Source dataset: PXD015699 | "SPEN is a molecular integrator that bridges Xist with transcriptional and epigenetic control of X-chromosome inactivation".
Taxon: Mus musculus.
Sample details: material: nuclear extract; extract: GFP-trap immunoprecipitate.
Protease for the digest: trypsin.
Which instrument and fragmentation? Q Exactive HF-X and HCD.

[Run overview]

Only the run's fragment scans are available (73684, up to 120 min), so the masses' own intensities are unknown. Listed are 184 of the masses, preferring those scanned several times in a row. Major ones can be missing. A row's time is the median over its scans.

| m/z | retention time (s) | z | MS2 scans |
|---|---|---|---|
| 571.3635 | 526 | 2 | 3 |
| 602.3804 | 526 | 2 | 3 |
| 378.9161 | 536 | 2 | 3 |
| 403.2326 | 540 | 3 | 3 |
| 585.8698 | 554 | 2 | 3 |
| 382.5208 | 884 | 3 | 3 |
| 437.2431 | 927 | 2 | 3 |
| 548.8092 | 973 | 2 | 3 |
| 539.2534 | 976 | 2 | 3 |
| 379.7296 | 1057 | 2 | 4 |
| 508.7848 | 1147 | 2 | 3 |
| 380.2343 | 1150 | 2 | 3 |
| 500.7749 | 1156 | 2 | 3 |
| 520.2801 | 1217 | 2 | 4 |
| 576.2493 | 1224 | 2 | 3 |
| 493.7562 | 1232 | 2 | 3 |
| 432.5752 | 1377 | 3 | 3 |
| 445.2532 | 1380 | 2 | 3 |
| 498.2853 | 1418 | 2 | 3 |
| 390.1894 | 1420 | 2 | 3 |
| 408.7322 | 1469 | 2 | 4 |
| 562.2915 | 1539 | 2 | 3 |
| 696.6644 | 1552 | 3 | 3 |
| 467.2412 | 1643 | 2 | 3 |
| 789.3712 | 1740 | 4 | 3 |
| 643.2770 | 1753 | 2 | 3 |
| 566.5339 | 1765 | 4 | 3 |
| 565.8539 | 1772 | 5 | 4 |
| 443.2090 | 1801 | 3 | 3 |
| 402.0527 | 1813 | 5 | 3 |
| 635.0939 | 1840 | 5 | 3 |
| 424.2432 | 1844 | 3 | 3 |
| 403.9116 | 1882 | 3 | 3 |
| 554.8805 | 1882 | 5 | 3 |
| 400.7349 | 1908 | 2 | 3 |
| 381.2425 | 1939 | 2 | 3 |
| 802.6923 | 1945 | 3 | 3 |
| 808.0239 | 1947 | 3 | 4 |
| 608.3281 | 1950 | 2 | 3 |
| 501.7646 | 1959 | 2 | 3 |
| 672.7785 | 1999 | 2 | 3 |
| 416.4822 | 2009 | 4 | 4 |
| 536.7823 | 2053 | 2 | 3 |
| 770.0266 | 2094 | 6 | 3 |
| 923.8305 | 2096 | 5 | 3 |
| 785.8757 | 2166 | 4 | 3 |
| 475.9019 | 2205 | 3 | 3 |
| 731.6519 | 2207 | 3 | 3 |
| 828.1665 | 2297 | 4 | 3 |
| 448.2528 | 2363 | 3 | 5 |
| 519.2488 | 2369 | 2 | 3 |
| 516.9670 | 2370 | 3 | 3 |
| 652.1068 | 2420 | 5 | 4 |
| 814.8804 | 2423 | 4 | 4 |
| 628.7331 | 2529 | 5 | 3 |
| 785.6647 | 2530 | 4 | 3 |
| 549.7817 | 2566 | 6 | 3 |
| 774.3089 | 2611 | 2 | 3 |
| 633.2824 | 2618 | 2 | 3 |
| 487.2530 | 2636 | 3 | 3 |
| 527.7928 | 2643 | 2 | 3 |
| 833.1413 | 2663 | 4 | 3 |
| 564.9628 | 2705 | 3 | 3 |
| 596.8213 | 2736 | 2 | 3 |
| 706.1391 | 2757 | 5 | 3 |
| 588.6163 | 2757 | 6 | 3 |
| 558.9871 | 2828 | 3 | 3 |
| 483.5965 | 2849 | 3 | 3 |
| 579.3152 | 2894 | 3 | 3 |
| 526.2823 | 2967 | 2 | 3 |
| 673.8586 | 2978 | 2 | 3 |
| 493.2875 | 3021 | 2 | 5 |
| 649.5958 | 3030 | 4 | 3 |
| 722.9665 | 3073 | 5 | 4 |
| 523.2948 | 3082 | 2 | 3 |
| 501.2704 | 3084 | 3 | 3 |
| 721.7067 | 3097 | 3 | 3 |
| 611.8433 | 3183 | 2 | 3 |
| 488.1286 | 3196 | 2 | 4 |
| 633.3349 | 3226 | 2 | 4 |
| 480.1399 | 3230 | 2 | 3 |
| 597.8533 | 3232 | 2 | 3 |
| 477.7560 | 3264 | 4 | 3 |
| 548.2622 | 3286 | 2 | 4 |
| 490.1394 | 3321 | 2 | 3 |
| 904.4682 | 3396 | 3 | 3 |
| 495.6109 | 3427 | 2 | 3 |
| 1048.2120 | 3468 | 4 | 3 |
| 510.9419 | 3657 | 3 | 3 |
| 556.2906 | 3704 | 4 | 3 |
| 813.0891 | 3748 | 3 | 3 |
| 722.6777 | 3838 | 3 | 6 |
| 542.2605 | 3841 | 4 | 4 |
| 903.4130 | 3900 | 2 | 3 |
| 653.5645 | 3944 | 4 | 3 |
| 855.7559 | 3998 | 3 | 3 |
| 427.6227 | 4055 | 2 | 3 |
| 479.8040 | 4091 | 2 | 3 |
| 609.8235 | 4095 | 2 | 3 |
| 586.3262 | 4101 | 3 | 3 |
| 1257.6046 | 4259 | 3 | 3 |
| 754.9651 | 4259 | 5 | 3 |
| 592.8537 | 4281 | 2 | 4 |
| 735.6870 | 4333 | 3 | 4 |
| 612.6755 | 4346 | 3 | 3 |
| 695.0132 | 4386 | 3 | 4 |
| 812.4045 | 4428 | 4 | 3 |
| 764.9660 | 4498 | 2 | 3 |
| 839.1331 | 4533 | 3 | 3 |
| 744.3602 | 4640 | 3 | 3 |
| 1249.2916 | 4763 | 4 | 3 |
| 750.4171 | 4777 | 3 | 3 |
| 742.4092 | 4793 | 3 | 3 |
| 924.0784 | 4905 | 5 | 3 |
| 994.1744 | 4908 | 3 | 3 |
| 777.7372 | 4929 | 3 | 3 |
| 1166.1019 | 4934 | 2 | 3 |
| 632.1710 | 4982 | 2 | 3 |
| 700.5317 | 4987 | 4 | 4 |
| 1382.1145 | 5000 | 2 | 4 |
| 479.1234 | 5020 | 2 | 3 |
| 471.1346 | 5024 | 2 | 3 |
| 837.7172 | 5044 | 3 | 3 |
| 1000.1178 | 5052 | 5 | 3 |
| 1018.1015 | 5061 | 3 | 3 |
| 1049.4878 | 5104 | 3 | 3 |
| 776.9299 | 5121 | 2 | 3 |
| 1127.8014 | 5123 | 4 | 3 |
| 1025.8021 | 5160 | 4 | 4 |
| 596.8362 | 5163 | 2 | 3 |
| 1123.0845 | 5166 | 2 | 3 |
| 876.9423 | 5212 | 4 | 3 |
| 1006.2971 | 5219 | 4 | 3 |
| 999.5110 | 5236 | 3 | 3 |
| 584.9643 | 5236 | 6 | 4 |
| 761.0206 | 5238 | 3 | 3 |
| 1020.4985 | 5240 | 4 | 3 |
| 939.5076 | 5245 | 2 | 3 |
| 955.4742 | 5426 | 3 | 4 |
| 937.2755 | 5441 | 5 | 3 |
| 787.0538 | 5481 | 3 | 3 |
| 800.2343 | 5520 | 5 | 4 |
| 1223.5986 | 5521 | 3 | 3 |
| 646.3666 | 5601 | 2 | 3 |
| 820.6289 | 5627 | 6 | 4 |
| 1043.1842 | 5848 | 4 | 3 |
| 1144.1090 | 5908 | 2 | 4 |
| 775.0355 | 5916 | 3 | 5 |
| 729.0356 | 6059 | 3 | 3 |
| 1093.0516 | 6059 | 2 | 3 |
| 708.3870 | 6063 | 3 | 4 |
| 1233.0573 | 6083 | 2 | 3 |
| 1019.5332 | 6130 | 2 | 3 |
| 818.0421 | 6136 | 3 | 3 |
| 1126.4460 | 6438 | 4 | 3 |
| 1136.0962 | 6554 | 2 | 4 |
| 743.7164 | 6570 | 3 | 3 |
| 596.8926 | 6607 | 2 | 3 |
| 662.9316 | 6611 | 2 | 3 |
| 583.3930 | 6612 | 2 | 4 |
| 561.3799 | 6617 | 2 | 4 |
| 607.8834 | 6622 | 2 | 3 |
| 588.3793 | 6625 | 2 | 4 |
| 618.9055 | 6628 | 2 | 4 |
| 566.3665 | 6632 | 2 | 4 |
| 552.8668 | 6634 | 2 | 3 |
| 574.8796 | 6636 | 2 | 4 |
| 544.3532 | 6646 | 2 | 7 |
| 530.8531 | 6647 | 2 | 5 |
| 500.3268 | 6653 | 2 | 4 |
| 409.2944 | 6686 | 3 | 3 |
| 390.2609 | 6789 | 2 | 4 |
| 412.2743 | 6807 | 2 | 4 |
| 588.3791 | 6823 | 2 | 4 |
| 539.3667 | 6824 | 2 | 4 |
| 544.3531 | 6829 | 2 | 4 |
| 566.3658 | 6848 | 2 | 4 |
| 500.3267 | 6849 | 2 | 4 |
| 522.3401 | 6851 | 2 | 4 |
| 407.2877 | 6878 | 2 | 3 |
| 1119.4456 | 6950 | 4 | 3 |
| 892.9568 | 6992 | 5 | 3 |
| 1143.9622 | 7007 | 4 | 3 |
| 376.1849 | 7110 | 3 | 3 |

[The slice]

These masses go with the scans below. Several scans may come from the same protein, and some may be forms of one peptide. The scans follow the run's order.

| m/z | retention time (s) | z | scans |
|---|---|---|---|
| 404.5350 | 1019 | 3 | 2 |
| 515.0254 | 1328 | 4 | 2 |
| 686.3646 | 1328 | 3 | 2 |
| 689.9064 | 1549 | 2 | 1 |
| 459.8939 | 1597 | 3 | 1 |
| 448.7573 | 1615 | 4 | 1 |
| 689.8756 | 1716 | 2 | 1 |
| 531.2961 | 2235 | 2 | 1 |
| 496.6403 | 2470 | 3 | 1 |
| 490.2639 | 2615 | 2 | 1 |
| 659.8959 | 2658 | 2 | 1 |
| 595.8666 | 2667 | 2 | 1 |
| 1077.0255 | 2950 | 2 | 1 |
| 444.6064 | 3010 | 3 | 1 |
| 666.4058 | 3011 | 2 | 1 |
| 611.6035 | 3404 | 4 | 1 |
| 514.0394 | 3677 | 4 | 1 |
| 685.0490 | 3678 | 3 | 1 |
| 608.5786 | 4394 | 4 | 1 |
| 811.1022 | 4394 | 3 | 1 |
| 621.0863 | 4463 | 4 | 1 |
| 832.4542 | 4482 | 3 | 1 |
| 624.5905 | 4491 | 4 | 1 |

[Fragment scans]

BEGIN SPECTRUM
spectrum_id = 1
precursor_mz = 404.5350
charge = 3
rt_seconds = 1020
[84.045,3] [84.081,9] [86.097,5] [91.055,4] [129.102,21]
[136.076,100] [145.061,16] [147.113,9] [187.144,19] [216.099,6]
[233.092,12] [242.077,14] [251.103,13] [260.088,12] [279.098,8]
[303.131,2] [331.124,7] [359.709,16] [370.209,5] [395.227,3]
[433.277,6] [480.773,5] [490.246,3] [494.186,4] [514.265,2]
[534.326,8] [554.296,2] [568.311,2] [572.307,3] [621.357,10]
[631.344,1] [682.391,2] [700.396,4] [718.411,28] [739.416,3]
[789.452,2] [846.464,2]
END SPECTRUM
Proposed peptides:
- YDSGAPSTGTKK (prob. 0.99)
Assigned peaks: 84.08 = immonium K-NH3 | 129.10 = y1-H2O | 136.08 = immonium Y | 145.06 = SG internal | 147.11 = y1 | 216.10 = SGA internal | 242.08 = DSG-H2O internal | 251.10 = a2 | 260.09 = DSG internal | 279.10 = b2 | 331.12 = DSGA internal | 359.71 = y7²⁺ | 395.23 = y8²⁺ | 433.28 = y4 | 494.19 = b5 | 534.33 = y5 | 572.31 = PSTGTK internal | 621.36 = y6 | 700.40 = y7-H2O | 718.41 = y7 | 789.45 = y8 | 846.46 = y9

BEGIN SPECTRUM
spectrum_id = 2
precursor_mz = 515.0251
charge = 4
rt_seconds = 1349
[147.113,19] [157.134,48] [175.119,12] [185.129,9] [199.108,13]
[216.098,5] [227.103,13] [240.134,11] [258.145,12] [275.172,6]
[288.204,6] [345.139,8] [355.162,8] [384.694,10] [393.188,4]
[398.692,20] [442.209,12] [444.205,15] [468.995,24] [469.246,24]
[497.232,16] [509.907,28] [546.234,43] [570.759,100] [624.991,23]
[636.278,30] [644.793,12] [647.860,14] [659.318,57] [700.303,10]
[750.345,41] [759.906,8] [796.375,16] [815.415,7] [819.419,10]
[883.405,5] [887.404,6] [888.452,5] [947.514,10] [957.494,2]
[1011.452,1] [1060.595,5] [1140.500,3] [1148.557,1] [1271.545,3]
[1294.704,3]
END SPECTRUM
Proposed peptides:
- AIPEQHSPHLKEQHHIR (prob. 0.99)
Assigned peaks: 157.13 = a2 | 175.12 = y1 | 185.13 = b2 | 288.20 = y2 | 355.16 = PEQ internal | 469.00 = y15⁴⁺ | 469.25 = y15⁴⁺ iso1 | 624.99 = y15³⁺ | 647.86 = y10²⁺ | 659.32 = b6-NH3 | 759.91 = y12²⁺ | 815.42 = y13-NH3²⁺ | 819.42 = y6 | 888.45 = y14²⁺ | 947.51 = y7 | 1060.60 = y8 | 1294.70 = y10
Probable second peptide in the scan: RMEELHSQEMQK (3+), giving 147.11 = y1 | 275.17 = y2 | 546.23 = b4 | 750.35 = y6 | 796.38 = b6 | 883.41 = b7 | 887.40 = y7 | 1271.55 = b10

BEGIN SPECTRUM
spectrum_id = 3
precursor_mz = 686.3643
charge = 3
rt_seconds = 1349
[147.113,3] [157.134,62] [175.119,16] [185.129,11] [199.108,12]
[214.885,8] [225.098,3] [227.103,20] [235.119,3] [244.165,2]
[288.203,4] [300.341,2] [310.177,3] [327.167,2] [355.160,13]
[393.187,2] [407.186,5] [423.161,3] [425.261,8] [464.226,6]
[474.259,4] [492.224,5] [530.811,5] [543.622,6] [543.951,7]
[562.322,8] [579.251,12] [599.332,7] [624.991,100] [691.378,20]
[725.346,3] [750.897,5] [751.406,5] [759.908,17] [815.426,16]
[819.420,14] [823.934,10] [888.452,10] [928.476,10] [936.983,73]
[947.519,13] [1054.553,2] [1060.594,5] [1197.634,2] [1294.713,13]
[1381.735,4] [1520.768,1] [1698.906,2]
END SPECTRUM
Same neutral mass as scan 2, at another charge and at about the same time. Shared peaks include scan 2's y2, y6, y7, y8, y10, y12²⁺, y14²⁺ and y15³⁺.
Proposed peptides:
- AIPEQHSPHLKEQHHIR (prob. 0.99)
Assigned peaks: 157.13 = a2 | 175.12 = y1 | 185.13 = b2 | 199.11 = PE-CO internal | 225.10 = HS internal | 227.10 = PE internal | 235.12 = PH internal | 288.20 = y2 | 355.16 = PEQ internal | 425.26 = y3 | 474.26 = y7²⁺ | 492.22 = PEQH internal | 530.81 = y8²⁺ | 562.32 = y4 | 579.25 = PEQHS internal | 599.33 = y9²⁺ | 624.99 = y15³⁺ | 691.38 = y11²⁺ | 750.90 = y12-H2O²⁺ | 751.41 = y12-H2O²⁺ iso1 | 759.91 = y12²⁺ | 815.43 = y13-NH3²⁺ | 819.42 = y6 | 823.93 = y13²⁺ | 888.45 = y14²⁺ | 928.48 = y15-NH3²⁺ | 936.98 = y15²⁺ | 947.52 = y7 | 1060.59 = y8 | 1294.71 = y10 | 1381.74 = y11

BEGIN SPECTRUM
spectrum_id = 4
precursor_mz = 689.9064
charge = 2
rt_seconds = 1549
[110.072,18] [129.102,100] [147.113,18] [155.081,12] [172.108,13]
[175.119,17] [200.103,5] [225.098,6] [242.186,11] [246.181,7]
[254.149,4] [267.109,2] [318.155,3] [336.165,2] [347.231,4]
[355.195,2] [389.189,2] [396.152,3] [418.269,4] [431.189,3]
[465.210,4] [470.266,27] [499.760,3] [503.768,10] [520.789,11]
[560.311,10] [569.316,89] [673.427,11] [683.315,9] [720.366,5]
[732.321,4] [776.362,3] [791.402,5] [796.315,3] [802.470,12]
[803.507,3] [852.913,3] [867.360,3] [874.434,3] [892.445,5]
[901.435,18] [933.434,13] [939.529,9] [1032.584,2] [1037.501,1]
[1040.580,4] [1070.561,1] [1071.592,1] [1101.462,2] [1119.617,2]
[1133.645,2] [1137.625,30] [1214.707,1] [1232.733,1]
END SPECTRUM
Proposed peptides:
- LKPTHEGVVATVK (prob. 0.99)
Assigned peaks: 110.07 = immonium H | 129.10 = y1-H2O | 147.11 = y1 | 242.19 = b2 | 246.18 = y2 | 267.11 = HE internal | 318.16 = PTH-H2O internal | 336.17 = PTH internal | 347.23 = y3 | 418.27 = y4 | 465.21 = PTHE internal | 470.27 = y9²⁺ | 520.79 = y10²⁺ | 560.31 = b5-NH3 | 569.32 = y11²⁺ | 673.43 = y7 | 802.47 = y8 | 939.53 = y9 | 1032.58 = b10 | 1040.58 = y10 | 1119.62 = y11-H2O | 1133.65 = b11 | 1137.63 = y11 | 1214.71 = b12-H2O

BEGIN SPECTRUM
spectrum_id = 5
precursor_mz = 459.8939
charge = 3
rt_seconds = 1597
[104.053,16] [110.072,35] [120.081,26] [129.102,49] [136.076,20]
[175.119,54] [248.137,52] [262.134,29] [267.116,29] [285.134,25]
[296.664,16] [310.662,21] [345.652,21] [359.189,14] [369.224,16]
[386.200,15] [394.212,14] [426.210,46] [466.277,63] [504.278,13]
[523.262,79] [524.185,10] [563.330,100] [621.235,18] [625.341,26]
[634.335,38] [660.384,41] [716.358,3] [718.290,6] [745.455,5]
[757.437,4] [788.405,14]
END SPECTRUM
Proposed peptides:
- REGT[Phospho]PPPPPPPR (prob. 0.90)
Assigned peaks: 175.12 = y1 | 262.13 = b5-H3PO4²⁺ | 310.66 = b6-H3PO4²⁺ | 359.19 = b7-H3PO4²⁺ | 369.22 = y3 | 426.21 = b4-H3PO4 | 466.28 = y4 | 523.26 = b5-H3PO4 | 524.19 = b4 | 563.33 = y5 | 621.24 = b5 | 660.38 = y6 | 718.29 = b6 | 757.44 = y7

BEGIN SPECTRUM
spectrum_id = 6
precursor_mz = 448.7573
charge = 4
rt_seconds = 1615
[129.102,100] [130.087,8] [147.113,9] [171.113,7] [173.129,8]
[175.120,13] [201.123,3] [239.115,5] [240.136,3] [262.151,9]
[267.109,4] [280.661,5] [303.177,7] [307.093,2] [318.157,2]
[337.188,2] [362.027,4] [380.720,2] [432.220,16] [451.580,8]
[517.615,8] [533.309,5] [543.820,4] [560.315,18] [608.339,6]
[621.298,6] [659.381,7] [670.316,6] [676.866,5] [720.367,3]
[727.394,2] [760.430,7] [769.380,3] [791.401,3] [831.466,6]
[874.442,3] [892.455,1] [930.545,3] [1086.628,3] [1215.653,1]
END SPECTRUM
Relative to scan 4, this peptide measures about 413.20 Da heavier. Moved by the same mass: scan 4's y1 to 560.32 (y5 here), y2 to 659.38 (y6 here), y3 to 760.43 (y7 here), y4 to 831.47 (y8 here), y7 to 1086.63 (y11 here).
Proposed peptides:
- LKPTHEGVVATVKEAGR (prob. 0.99)
Assigned peaks: 175.12 = y1 | 280.66 = y5²⁺ | 303.18 = y3 | 380.72 = y7²⁺ | 432.22 = y4 | 451.58 = y13³⁺ | 517.62 = y15³⁺ | 543.82 = y11²⁺ | 560.32 = y5 | 608.34 = y12²⁺ | 621.30 = PTHEGV internal | 659.38 = y6 | 676.87 = y13²⁺ | 727.39 = y14²⁺ | 760.43 = y7 | 831.47 = y8 | 930.55 = y9 | 1086.63 = y11 | 1215.65 = y12

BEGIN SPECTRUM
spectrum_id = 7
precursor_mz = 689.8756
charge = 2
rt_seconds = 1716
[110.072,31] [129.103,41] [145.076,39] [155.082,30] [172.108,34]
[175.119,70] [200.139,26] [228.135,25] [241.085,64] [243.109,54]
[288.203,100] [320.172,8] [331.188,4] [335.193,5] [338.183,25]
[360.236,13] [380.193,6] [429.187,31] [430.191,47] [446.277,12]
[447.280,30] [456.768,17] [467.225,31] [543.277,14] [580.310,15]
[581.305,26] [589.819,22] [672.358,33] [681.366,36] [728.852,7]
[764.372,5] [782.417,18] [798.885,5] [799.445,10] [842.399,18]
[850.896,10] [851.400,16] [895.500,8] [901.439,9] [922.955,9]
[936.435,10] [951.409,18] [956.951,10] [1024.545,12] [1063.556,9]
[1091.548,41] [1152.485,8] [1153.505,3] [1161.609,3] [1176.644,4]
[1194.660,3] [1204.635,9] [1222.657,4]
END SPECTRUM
Proposed peptides:
- SIHEIPREELR (prob. 0.99)
Assigned peaks: 110.07 = immonium H | 175.12 = y1 | 288.20 = y2 | 320.17 = b3-H2O | 338.18 = b3 | 380.19 = IHE internal | 456.77 = y7²⁺ | 467.23 = b4 | 580.31 = b5 | 581.31 = y9-NH3²⁺ | 589.82 = y9²⁺ | 681.37 = parent-NH3²⁺ | 782.42 = y6-NH3 | 799.45 = y6 | 895.50 = y7-NH3 | 1024.55 = y8-NH3 | 1063.56 = a9 | 1091.55 = b9 | 1161.61 = y9-NH3 | 1176.64 = a10 | 1204.64 = b10

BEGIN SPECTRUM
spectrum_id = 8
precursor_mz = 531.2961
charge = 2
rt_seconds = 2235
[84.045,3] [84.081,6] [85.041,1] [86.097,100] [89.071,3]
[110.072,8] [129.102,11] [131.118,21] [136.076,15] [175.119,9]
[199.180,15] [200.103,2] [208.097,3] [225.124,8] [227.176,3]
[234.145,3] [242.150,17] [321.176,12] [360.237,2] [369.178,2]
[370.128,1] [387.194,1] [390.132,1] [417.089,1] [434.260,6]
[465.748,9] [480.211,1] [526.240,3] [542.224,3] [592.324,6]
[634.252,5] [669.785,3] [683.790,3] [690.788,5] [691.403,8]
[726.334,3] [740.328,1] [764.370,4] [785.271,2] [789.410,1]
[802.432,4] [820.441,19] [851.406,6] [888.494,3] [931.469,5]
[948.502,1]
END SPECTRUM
Proposed peptides:
- LQEGSLLSSK (prob. 0.99)
Assigned peaks: 84.05 = immonium E-H2O | 84.08 = immonium K-NH3 | 86.10 = immonium L/I | 129.10 = y1-H2O | 199.18 = LL-CO internal | 225.12 = b2-NH3 | 227.18 = LL internal | 234.15 = y2 | 242.15 = b2 | 321.18 = y3 | 434.26 = y4 | 465.75 = y9-H2O²⁺ | 691.40 = y7 | 802.43 = y8-H2O | 820.44 = y8 | 931.47 = y9-NH3 | 948.50 = y9

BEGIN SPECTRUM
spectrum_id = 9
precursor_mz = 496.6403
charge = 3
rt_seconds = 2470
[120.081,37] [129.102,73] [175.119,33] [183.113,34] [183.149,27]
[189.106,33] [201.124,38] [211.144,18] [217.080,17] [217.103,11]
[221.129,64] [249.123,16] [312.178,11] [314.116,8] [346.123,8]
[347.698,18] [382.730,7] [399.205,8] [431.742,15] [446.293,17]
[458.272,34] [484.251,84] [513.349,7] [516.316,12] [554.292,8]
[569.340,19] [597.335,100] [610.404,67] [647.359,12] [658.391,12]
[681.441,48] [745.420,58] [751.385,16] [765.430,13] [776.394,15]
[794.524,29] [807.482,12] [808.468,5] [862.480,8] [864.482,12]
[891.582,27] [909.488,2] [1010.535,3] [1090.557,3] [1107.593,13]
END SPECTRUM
Proposed peptides:
- RTPELPLAPRPLK (prob. 0.99)
Assigned peaks: 129.10 = y1-H2O | 347.70 = b6²⁺ | 446.29 = y8²⁺ | 484.25 = b4 | 513.35 = y4 | 569.34 = a5 | 597.34 = b5 | 610.40 = y5 | 681.44 = y6 | 794.52 = y7 | 891.58 = y8

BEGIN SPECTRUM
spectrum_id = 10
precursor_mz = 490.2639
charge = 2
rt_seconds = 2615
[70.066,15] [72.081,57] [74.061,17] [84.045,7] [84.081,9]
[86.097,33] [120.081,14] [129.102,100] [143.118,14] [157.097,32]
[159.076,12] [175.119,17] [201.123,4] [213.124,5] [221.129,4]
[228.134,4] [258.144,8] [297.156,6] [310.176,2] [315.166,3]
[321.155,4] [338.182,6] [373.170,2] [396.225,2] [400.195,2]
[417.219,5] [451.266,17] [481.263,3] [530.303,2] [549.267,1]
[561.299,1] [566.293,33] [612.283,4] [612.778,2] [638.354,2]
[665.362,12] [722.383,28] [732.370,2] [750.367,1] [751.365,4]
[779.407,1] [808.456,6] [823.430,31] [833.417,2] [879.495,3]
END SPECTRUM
Proposed peptides:
- GVTGVDLYR (prob. 0.99)
Assigned peaks: 72.08 = immonium V | 74.06 = immonium T | 86.10 = immonium L/I | 129.10 = a2 | 157.10 = b2 | 159.08 = TG internal | 175.12 = y1 | 201.12 = VT internal | 258.14 = b3 | 297.16 = b4-H2O | 315.17 = b4 | 321.16 = y2-NH3 | 338.18 = y2 | 373.17 = TGVD internal | 396.23 = b5-H2O | 451.27 = y3 | 481.26 = parent-H2O²⁺ | 549.27 = y4-NH3 | 566.29 = y4 | 665.36 = y5 | 722.38 = y6 | 823.43 = y7

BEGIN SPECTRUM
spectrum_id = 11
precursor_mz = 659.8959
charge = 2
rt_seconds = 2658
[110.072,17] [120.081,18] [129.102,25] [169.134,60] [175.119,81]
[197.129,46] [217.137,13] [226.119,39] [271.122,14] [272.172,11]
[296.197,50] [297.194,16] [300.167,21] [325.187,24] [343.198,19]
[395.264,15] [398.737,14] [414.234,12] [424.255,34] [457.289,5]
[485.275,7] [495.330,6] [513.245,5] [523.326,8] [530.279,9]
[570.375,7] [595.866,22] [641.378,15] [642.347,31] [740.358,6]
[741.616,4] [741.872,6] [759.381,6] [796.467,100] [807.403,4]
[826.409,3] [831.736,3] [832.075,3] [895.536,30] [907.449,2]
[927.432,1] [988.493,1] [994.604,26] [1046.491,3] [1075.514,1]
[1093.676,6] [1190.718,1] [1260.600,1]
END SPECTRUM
Proposed peptides:
- GAPVVVPELGKPR (prob. 0.99)
Assigned peaks: 169.13 = PV-CO internal | 175.12 = y1 | 197.13 = PV internal | 226.12 = b3 | 272.17 = y2 | 296.20 = PVV internal | 297.19 = a4 | 325.19 = b4 | 395.26 = PVVV internal | 398.74 = y7²⁺ | 424.26 = b5 | 457.29 = y4 | 495.33 = a6 | 523.33 = b6 | 570.38 = y5 | 595.87 = y11²⁺ | 796.47 = y7 | 895.54 = y8 | 994.60 = y9 | 1093.68 = y10 | 1190.72 = y11

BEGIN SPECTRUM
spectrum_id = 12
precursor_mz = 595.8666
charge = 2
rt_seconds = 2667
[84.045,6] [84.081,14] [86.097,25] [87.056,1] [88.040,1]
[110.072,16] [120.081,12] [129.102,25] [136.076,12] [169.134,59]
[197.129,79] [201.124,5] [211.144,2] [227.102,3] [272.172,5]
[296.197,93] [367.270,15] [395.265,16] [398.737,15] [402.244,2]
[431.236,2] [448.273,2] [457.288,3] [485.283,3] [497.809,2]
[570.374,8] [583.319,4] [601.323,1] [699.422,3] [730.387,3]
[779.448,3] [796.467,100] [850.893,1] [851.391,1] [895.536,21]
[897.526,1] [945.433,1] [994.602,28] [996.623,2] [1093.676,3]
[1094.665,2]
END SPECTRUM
Against scan 11, this peptide measures about 128.06 Da lighter. Shared peaks include that scan's y2, y4, y5, y7, y7²⁺, y8, y9 and y10. Moved by the same mass: that scan's b4 to 197.13 (b2 here), b5 to 296.20 (b3 here), b6 to 395.27 (b4 here).
Proposed peptides:
- PVVVPELGKPR (prob. 0.99)
Assigned peaks: 84.05 = immonium E-H2O | 84.08 = immonium K-NH3 | 86.10 = immonium L/I | 169.13 = a2 | 197.13 = b2 | 227.10 = PE internal | 272.17 = y2 | 296.20 = b3 | 367.27 = a4 | 395.27 = b4 | 398.74 = y7²⁺ | 448.27 = y8²⁺ | 457.29 = y4 | 497.81 = y9²⁺ | 570.37 = y5 | 699.42 = y6 | 779.45 = y7-NH3 | 796.47 = y7 | 895.54 = y8 | 994.60 = y9 | 1093.68 = y10

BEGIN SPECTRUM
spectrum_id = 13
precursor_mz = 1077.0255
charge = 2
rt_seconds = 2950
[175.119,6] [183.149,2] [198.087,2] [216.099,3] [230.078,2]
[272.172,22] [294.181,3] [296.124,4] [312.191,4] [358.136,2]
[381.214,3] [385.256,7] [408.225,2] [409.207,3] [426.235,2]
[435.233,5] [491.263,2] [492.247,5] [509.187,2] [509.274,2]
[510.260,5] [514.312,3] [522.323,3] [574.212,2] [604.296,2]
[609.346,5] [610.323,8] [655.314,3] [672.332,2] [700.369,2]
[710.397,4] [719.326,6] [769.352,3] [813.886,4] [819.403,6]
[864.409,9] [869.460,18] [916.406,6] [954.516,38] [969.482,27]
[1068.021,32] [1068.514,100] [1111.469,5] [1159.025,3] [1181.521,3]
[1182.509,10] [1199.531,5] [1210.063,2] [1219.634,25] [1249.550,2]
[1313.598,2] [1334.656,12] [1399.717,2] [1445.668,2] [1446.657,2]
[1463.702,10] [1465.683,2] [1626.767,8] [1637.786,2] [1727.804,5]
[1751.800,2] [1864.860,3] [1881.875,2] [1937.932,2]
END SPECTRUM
Proposed peptides:
- QSPLTYEDHGAPFTSHLPR (prob. 0.99)
Assigned peaks: 175.12 = y1 | 198.09 = b2-H2O | 216.10 = b2 | 272.17 = y2 | 294.18 = PLT-H2O internal | 296.12 = b3-NH3 | 312.19 = PLT internal | 385.26 = y3 | 408.23 = b4-H2O | 409.21 = b4-NH3 | 426.24 = b4 | 435.23 = SHLP internal | 509.19 = TYED internal | 509.27 = b5-H2O | 510.26 = b5-NH3 | 604.30 = PLTYE internal | 609.35 = y5 | 610.32 = y11²⁺ | 672.33 = b6-H2O | 710.40 = y6 | 719.33 = PLTYED internal | 813.89 = y14²⁺ | 864.41 = y15²⁺ | 916.41 = b8-H2O | 954.52 = y8 | 969.48 = y17²⁺ | 1068.02 = parent-H2O²⁺ | 1068.51 = parent-NH3²⁺ | 1111.47 = b10-NH3 | 1181.52 = b11-H2O | 1182.51 = b11-NH3 | 1199.53 = b11 | 1219.63 = y11 | 1334.66 = y12 | 1463.70 = y13 | 1626.77 = y14 | 1727.80 = y15 | 1864.86 = b17-NH3 | 1881.88 = b17 | 1937.93 = y17

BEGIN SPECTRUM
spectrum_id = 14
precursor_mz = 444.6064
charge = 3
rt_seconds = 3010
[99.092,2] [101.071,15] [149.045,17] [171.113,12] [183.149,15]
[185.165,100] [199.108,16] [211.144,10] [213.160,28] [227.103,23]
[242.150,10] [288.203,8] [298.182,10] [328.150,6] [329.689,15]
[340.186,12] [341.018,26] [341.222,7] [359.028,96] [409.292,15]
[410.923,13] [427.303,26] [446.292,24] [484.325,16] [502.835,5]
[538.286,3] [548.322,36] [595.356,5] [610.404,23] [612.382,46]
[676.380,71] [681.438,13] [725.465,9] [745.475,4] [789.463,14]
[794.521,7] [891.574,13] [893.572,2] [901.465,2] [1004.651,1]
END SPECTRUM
Against scan 9, the neutral mass is about 156.10 Da lighter. Recurring here: that scan's y5, y6, y7, y8 and y8²⁺. Shifted by that mass: scan 9's b4 to 328.15 (b3 here).
Proposed peptides:
- TPELPLAPRPLK (prob. 0.99)
Assigned peaks: 171.11 = a2 | 199.11 = b2 | 328.15 = b3 | 341.22 = y6²⁺ | 410.92 = y11³⁺ | 446.29 = y8²⁺ | 502.84 = y9²⁺ | 538.29 = b5 | 610.40 = y5 | 681.44 = y6 | 794.52 = y7 | 891.57 = y8 | 1004.65 = y9

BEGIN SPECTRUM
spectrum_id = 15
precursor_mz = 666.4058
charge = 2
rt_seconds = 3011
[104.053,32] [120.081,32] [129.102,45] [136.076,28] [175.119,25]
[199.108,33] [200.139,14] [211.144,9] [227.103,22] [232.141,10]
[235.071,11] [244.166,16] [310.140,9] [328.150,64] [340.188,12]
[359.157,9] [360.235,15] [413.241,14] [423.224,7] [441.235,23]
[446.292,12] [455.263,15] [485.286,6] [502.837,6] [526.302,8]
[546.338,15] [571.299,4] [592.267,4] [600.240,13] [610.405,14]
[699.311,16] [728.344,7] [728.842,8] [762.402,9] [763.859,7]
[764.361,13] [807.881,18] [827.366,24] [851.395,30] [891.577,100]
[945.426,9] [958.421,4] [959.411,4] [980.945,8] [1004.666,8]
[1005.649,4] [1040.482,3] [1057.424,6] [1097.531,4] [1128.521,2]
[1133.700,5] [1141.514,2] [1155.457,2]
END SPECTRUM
The same neutral mass as scan 14, in a different charge state and at about the same time. Shared peaks include that scan's b2, b3, y5, y8, y8²⁺, y9 and y9²⁺.
Proposed peptides:
- TPELPLAPRPLK (prob. 0.90)
Assigned peaks: 129.10 = y1-H2O | 199.11 = b2 | 310.14 = b3-H2O | 328.15 = b3 | 340.19 = PEL internal | 413.24 = a4 | 423.22 = b4-H2O | 441.24 = b4 | 446.29 = y8²⁺ | 502.84 = y9²⁺ | 610.41 = y5 | 891.58 = y8 | 1004.67 = y9 | 1133.70 = y10

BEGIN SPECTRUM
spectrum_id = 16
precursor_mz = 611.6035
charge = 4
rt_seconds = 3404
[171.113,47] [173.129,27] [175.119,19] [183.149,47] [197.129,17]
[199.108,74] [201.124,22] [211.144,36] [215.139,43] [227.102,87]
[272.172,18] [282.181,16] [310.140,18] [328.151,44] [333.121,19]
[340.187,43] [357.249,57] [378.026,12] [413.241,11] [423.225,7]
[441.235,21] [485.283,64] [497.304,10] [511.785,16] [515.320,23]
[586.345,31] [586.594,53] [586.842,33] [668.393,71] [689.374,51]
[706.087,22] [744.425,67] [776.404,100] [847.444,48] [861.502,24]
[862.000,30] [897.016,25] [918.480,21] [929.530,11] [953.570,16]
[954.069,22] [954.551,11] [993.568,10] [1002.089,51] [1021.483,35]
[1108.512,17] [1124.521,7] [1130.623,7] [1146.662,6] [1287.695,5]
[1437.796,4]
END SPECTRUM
Relative to scan 14, this peptide measures about 1111.59 Da heavier. The peaks in common include that scan's b2 and b3. Shifted by that mass, divided by the ion's charge: scan 14's y6²⁺ to 897.02 (y17²⁺ here), y8²⁺ to 1002.09 (y19²⁺ here).
Proposed peptides:
- TPELPLAPRPLKEGSITQGTPLK (prob. 0.99)
Assigned peaks: 171.11 = a2 | 199.11 = b2 | 282.18 = PLA internal | 310.14 = b3-H2O | 328.15 = b3 | 340.19 = PEL internal | 357.25 = y3 | 413.24 = a4 | 423.23 = b4-H2O | 441.24 = b4 | 497.30 = y5-H2O | 515.32 = y5 | 586.35 = y22⁴⁺ | 586.59 = y22⁴⁺ iso1 | 586.84 = y22⁴⁺ iso2 | 668.39 = y19³⁺ | 706.09 = y20³⁺ | 744.43 = y7 | 861.50 = y16²⁺ | 862.00 = y16²⁺ iso1 | 897.02 = y17²⁺ | 953.57 = y18²⁺ | 954.07 = y18²⁺ iso1 | 993.57 = b19²⁺ | 1002.09 = y19²⁺

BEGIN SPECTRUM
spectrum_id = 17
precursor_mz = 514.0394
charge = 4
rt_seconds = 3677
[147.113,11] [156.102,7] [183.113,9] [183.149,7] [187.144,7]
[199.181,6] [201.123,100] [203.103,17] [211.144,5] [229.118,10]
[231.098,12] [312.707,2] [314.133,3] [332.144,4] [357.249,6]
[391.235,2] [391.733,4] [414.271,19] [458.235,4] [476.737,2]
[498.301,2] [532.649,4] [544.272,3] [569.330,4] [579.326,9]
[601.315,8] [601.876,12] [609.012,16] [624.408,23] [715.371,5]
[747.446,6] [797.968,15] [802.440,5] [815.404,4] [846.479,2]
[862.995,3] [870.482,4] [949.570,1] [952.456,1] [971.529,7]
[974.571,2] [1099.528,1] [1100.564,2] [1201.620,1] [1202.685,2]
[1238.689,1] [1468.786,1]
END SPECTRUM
Proposed peptides:
- DLTETYKPRPLDPLGPLK (prob. 0.99)
Assigned peaks: 147.11 = y1 | 183.15 = PL-CO internal | 201.12 = a2 | 203.10 = TE-CO internal | 211.14 = PL internal | 229.12 = b2 | 231.10 = TE internal | 312.71 = y6²⁺ | 314.13 = TET-H2O internal | 332.14 = TET internal | 357.25 = y3 | 414.27 = y4 | 544.27 = b9-NH3²⁺ | 579.33 = PRPLD internal | 601.32 = b10²⁺ | 609.01 = y16³⁺ | 624.41 = y6 | 715.37 = b12²⁺ | 747.45 = y13²⁺ | 797.97 = y14²⁺ | 949.57 = y9 | 1201.62 = b10

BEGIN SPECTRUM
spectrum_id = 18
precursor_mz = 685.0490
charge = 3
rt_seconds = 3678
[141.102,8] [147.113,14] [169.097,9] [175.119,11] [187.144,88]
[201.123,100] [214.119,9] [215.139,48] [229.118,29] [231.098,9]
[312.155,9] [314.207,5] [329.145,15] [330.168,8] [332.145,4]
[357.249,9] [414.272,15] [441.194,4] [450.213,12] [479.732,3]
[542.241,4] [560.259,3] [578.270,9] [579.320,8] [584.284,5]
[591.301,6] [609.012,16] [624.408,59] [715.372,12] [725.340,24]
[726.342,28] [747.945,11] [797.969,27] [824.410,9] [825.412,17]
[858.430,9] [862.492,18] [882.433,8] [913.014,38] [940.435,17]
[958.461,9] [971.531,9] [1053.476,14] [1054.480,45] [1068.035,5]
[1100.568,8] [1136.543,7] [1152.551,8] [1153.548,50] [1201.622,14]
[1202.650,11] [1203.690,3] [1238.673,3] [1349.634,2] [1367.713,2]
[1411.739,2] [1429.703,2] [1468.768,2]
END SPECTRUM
Same neutral mass as scan 17, in a different charge state and at about the same time. Recurring here: that scan's b10, b12²⁺, y1, y3, y4, y6, y14²⁺ and y16³⁺.
Proposed peptides:
- DLTETYKPRPLDPLGPLK (prob. 0.99)
Assigned peaks: 147.11 = y1 | 201.12 = a2 | 229.12 = b2 | 312.16 = b3-H2O | 330.17 = b3 | 332.15 = TET internal | 357.25 = y3 | 414.27 = y4 | 441.19 = b4-H2O | 542.24 = b5-H2O | 560.26 = b5 | 609.01 = y16³⁺ | 624.41 = y6 | 715.37 = b12²⁺ | 797.97 = y14²⁺ | 862.49 = y15²⁺ | 913.01 = y16²⁺ | 1201.62 = b10
Probable second peptide in the scan: TIVNDVFQGSMR (2+), giving 175.12 = y1 | 215.14 = b2 | 314.21 = b3 | 450.21 = y4 | 578.27 = y5 | 725.34 = y6 | 824.41 = y7 | 1053.48 = y9 | 1152.55 = y10

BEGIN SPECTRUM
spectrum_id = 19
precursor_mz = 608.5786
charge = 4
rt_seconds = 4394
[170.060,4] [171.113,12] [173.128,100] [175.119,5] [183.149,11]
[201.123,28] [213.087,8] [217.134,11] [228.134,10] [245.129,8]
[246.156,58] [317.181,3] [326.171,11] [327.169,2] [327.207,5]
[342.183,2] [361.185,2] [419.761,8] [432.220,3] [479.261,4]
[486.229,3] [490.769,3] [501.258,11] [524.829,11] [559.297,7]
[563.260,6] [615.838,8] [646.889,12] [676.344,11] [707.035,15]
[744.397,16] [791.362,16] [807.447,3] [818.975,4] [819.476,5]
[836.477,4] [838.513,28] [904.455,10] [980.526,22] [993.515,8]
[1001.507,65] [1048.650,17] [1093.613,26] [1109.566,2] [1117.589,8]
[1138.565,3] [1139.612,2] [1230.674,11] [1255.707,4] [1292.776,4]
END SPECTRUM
Proposed peptides:
- SIIGSPGRPFPALHPLDIMADAR (prob. 0.99)
Assigned peaks: 171.11 = IG internal | 173.13 = a2 | 175.12 = y1 | 201.12 = b2 | 217.13 = PF-CO internal | 245.13 = PF internal | 246.16 = y2 | 326.17 = PLD internal | 342.18 = PFP internal | 361.19 = y3 | 432.22 = y4 | 501.26 = y9²⁺ | 563.26 = y5 | 676.34 = y6 | 744.40 = y21³⁺ | 904.46 = y8 | 1001.51 = y9 | 1138.57 = y10

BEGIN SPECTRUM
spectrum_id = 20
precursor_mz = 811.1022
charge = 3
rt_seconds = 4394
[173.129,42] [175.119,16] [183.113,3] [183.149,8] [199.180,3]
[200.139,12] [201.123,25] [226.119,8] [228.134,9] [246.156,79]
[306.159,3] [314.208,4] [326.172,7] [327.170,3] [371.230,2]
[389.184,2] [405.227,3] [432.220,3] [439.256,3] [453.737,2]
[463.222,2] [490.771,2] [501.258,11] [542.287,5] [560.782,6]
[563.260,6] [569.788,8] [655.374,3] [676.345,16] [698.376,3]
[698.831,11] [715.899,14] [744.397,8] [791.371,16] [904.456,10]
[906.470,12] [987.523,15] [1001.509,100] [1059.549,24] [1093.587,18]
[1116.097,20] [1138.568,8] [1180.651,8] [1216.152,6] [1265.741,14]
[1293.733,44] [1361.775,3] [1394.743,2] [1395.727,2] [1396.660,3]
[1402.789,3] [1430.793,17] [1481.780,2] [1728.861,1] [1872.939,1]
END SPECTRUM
Same neutral mass as scan 19, in a different charge state and at about the same time. The peaks in common include scan 19's y4, y5, y6, y8, y9, y9²⁺, y10 and y21³⁺.
Proposed peptides:
- SIIGSPGRPFPALHPLDIMADAR (prob. 0.99)
Assigned peaks: 173.13 = a2 | 175.12 = y1 | 183.11 = b2-H2O | 201.12 = b2 | 246.16 = y2 | 314.21 = b3 | 326.17 = PLD internal | 371.23 = b4 | 432.22 = y4 | 439.26 = PLDI internal | 501.26 = y9²⁺ | 560.78 = y10-H2O²⁺ | 563.26 = y5 | 569.79 = y10²⁺ | 676.35 = y6 | 715.90 = b14²⁺ | 744.40 = y21³⁺ | 791.37 = y7 | 904.46 = y8 | 987.52 = y18²⁺ | 1001.51 = y9 | 1059.55 = y20²⁺ | 1116.10 = y21²⁺ | 1138.57 = y10 | 1180.65 = b12 | 1216.15 = parent²⁺ | 1265.74 = a13 | 1293.73 = b13 | 1402.79 = a14 | 1430.79 = b14

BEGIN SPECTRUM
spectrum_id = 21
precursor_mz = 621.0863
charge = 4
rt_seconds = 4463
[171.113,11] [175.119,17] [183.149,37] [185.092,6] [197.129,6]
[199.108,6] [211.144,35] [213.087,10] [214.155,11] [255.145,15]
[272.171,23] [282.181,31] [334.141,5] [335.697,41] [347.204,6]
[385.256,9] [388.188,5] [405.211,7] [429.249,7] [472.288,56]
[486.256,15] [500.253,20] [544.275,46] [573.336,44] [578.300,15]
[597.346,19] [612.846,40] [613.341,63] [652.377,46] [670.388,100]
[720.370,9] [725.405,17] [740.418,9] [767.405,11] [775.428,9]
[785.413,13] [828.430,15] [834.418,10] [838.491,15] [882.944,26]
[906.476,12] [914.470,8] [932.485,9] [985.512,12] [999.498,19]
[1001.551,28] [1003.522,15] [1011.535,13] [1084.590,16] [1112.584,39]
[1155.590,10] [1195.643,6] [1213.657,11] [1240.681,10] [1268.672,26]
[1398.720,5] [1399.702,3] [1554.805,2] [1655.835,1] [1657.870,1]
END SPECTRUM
Proposed peptides:
- GVTGVDLYRGHIPLAFDPTSIPR (prob. 0.99)
Assigned peaks: 171.11 = PT-CO internal | 175.12 = y1 | 183.15 = IP-CO internal | 185.09 = DP-CO internal | 199.11 = PT internal | 211.14 = IP internal | 213.09 = DP internal | 255.15 = y2-NH3 | 272.17 = y2 | 282.18 = PLA internal | 334.14 = AFD internal | 335.70 = y6²⁺ | 385.26 = y3 | 429.25 = PLAF internal | 472.29 = y4 | 544.28 = PLAFD internal | 573.34 = y5 | 578.30 = b11²⁺ | 652.38 = y6-H2O | 670.39 = y6 | 767.41 = y7-H2O | 775.43 = b15²⁺ | 785.41 = y7 | 906.48 = b17²⁺ | 914.47 = y8-H2O | 932.49 = y8 | 985.51 = y9-H2O | 1003.52 = y9 | 1155.59 = b11 | 1195.64 = y11-H2O | 1213.66 = y11 | 1240.68 = a12 | 1268.67 = b12

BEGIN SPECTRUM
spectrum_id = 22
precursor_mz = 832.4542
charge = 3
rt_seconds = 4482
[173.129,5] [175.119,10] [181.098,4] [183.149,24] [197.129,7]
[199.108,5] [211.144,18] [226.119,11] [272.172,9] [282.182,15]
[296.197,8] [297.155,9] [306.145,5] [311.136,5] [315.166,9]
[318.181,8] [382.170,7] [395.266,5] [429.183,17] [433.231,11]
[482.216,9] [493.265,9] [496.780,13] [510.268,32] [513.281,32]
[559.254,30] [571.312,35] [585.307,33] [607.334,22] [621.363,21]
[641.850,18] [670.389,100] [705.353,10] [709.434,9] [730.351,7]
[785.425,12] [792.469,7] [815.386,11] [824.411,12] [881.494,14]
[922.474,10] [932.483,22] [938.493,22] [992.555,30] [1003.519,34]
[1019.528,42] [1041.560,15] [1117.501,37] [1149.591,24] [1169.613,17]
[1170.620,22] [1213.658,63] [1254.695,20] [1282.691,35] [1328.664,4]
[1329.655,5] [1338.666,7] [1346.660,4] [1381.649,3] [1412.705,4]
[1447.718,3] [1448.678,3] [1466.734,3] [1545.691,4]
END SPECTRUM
Proposed peptides: none found

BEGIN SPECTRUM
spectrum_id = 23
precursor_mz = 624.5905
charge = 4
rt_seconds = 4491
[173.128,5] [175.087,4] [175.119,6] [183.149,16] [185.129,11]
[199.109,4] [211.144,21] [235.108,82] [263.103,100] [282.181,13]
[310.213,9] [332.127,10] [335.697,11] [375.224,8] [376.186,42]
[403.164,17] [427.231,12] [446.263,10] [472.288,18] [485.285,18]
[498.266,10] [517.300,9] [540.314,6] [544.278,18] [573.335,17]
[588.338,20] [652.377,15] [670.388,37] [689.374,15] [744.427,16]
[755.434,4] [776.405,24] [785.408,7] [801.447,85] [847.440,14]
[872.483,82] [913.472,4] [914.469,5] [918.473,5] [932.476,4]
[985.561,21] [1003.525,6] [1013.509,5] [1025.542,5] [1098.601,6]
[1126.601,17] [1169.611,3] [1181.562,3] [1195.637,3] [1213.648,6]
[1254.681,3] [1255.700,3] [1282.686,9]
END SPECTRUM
Proposed peptides: unidentified

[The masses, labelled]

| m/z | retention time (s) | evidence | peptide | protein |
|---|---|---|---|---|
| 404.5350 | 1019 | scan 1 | YDSGAPSTGTKK | Ncor2 |
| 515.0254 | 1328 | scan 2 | AIPEQHSPHLKEQHHIR | Ncor2 |
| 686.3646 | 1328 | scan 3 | AIPEQHSPHLKEQHHIR | Ncor2 |
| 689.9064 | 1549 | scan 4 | LKPTHEGVVATVK | Ncor2 |
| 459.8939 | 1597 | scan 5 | REGT[Phospho]PPPPPPPR | Ncor2 |
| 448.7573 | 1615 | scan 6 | LKPTHEGVVATVKEAGR | Ncor2 |
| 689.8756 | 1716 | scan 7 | SIHEIPREELR | Ncor2 |
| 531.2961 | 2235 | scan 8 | LQEGSLLSSK | Ncor2 |
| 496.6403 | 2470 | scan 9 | RTPELPLAPRPLK | Ncor2 |
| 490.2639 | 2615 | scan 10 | GVTGVDLYR | Ncor2 |
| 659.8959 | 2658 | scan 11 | GAPVVVPELGKPR | Ncor2 |
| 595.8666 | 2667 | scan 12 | PVVVPELGKPR | Ncor2 |
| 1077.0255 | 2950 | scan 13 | QSPLTYEDHGAPFTSHLPR | Ncor2 |
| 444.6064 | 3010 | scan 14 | TPELPLAPRPLK | Ncor2 |
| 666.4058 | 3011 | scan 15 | TPELPLAPRPLK | Ncor2 |
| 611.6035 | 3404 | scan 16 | TPELPLAPRPLKEGSITQGTPLK | Ncor2 |
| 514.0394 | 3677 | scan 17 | DLTETYKPRPLDPLGPLK | Ncor2 |
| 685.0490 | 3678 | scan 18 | DLTETYKPRPLDPLGPLK | Ncor2 |
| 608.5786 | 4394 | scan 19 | SIIGSPGRPFPALHPLDIMADAR | Ncor2 |
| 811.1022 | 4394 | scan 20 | SIIGSPGRPFPALHPLDIMADAR | Ncor2 |
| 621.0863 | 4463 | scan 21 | GVTGVDLYRGHIPLAFDPTSIPR | Ncor2 |
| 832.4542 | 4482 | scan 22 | unknown | - |
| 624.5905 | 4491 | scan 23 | unknown | - |

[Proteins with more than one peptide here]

- Scans 1, 2, 3, 4, 5, 6, 7, 8, 9, 10, 11, 12, 13, 14, 15, 16, 17, 18, 19, 20 and 21: 17 peptides of Nuclear receptor corepressor 2 (Ncor2, Q9WU42). These scans cover residues 1303-1319, 1347-1440, 1445-1467, 1495-1526, 1539-1548 and 1587-1609 of its 2472 residues.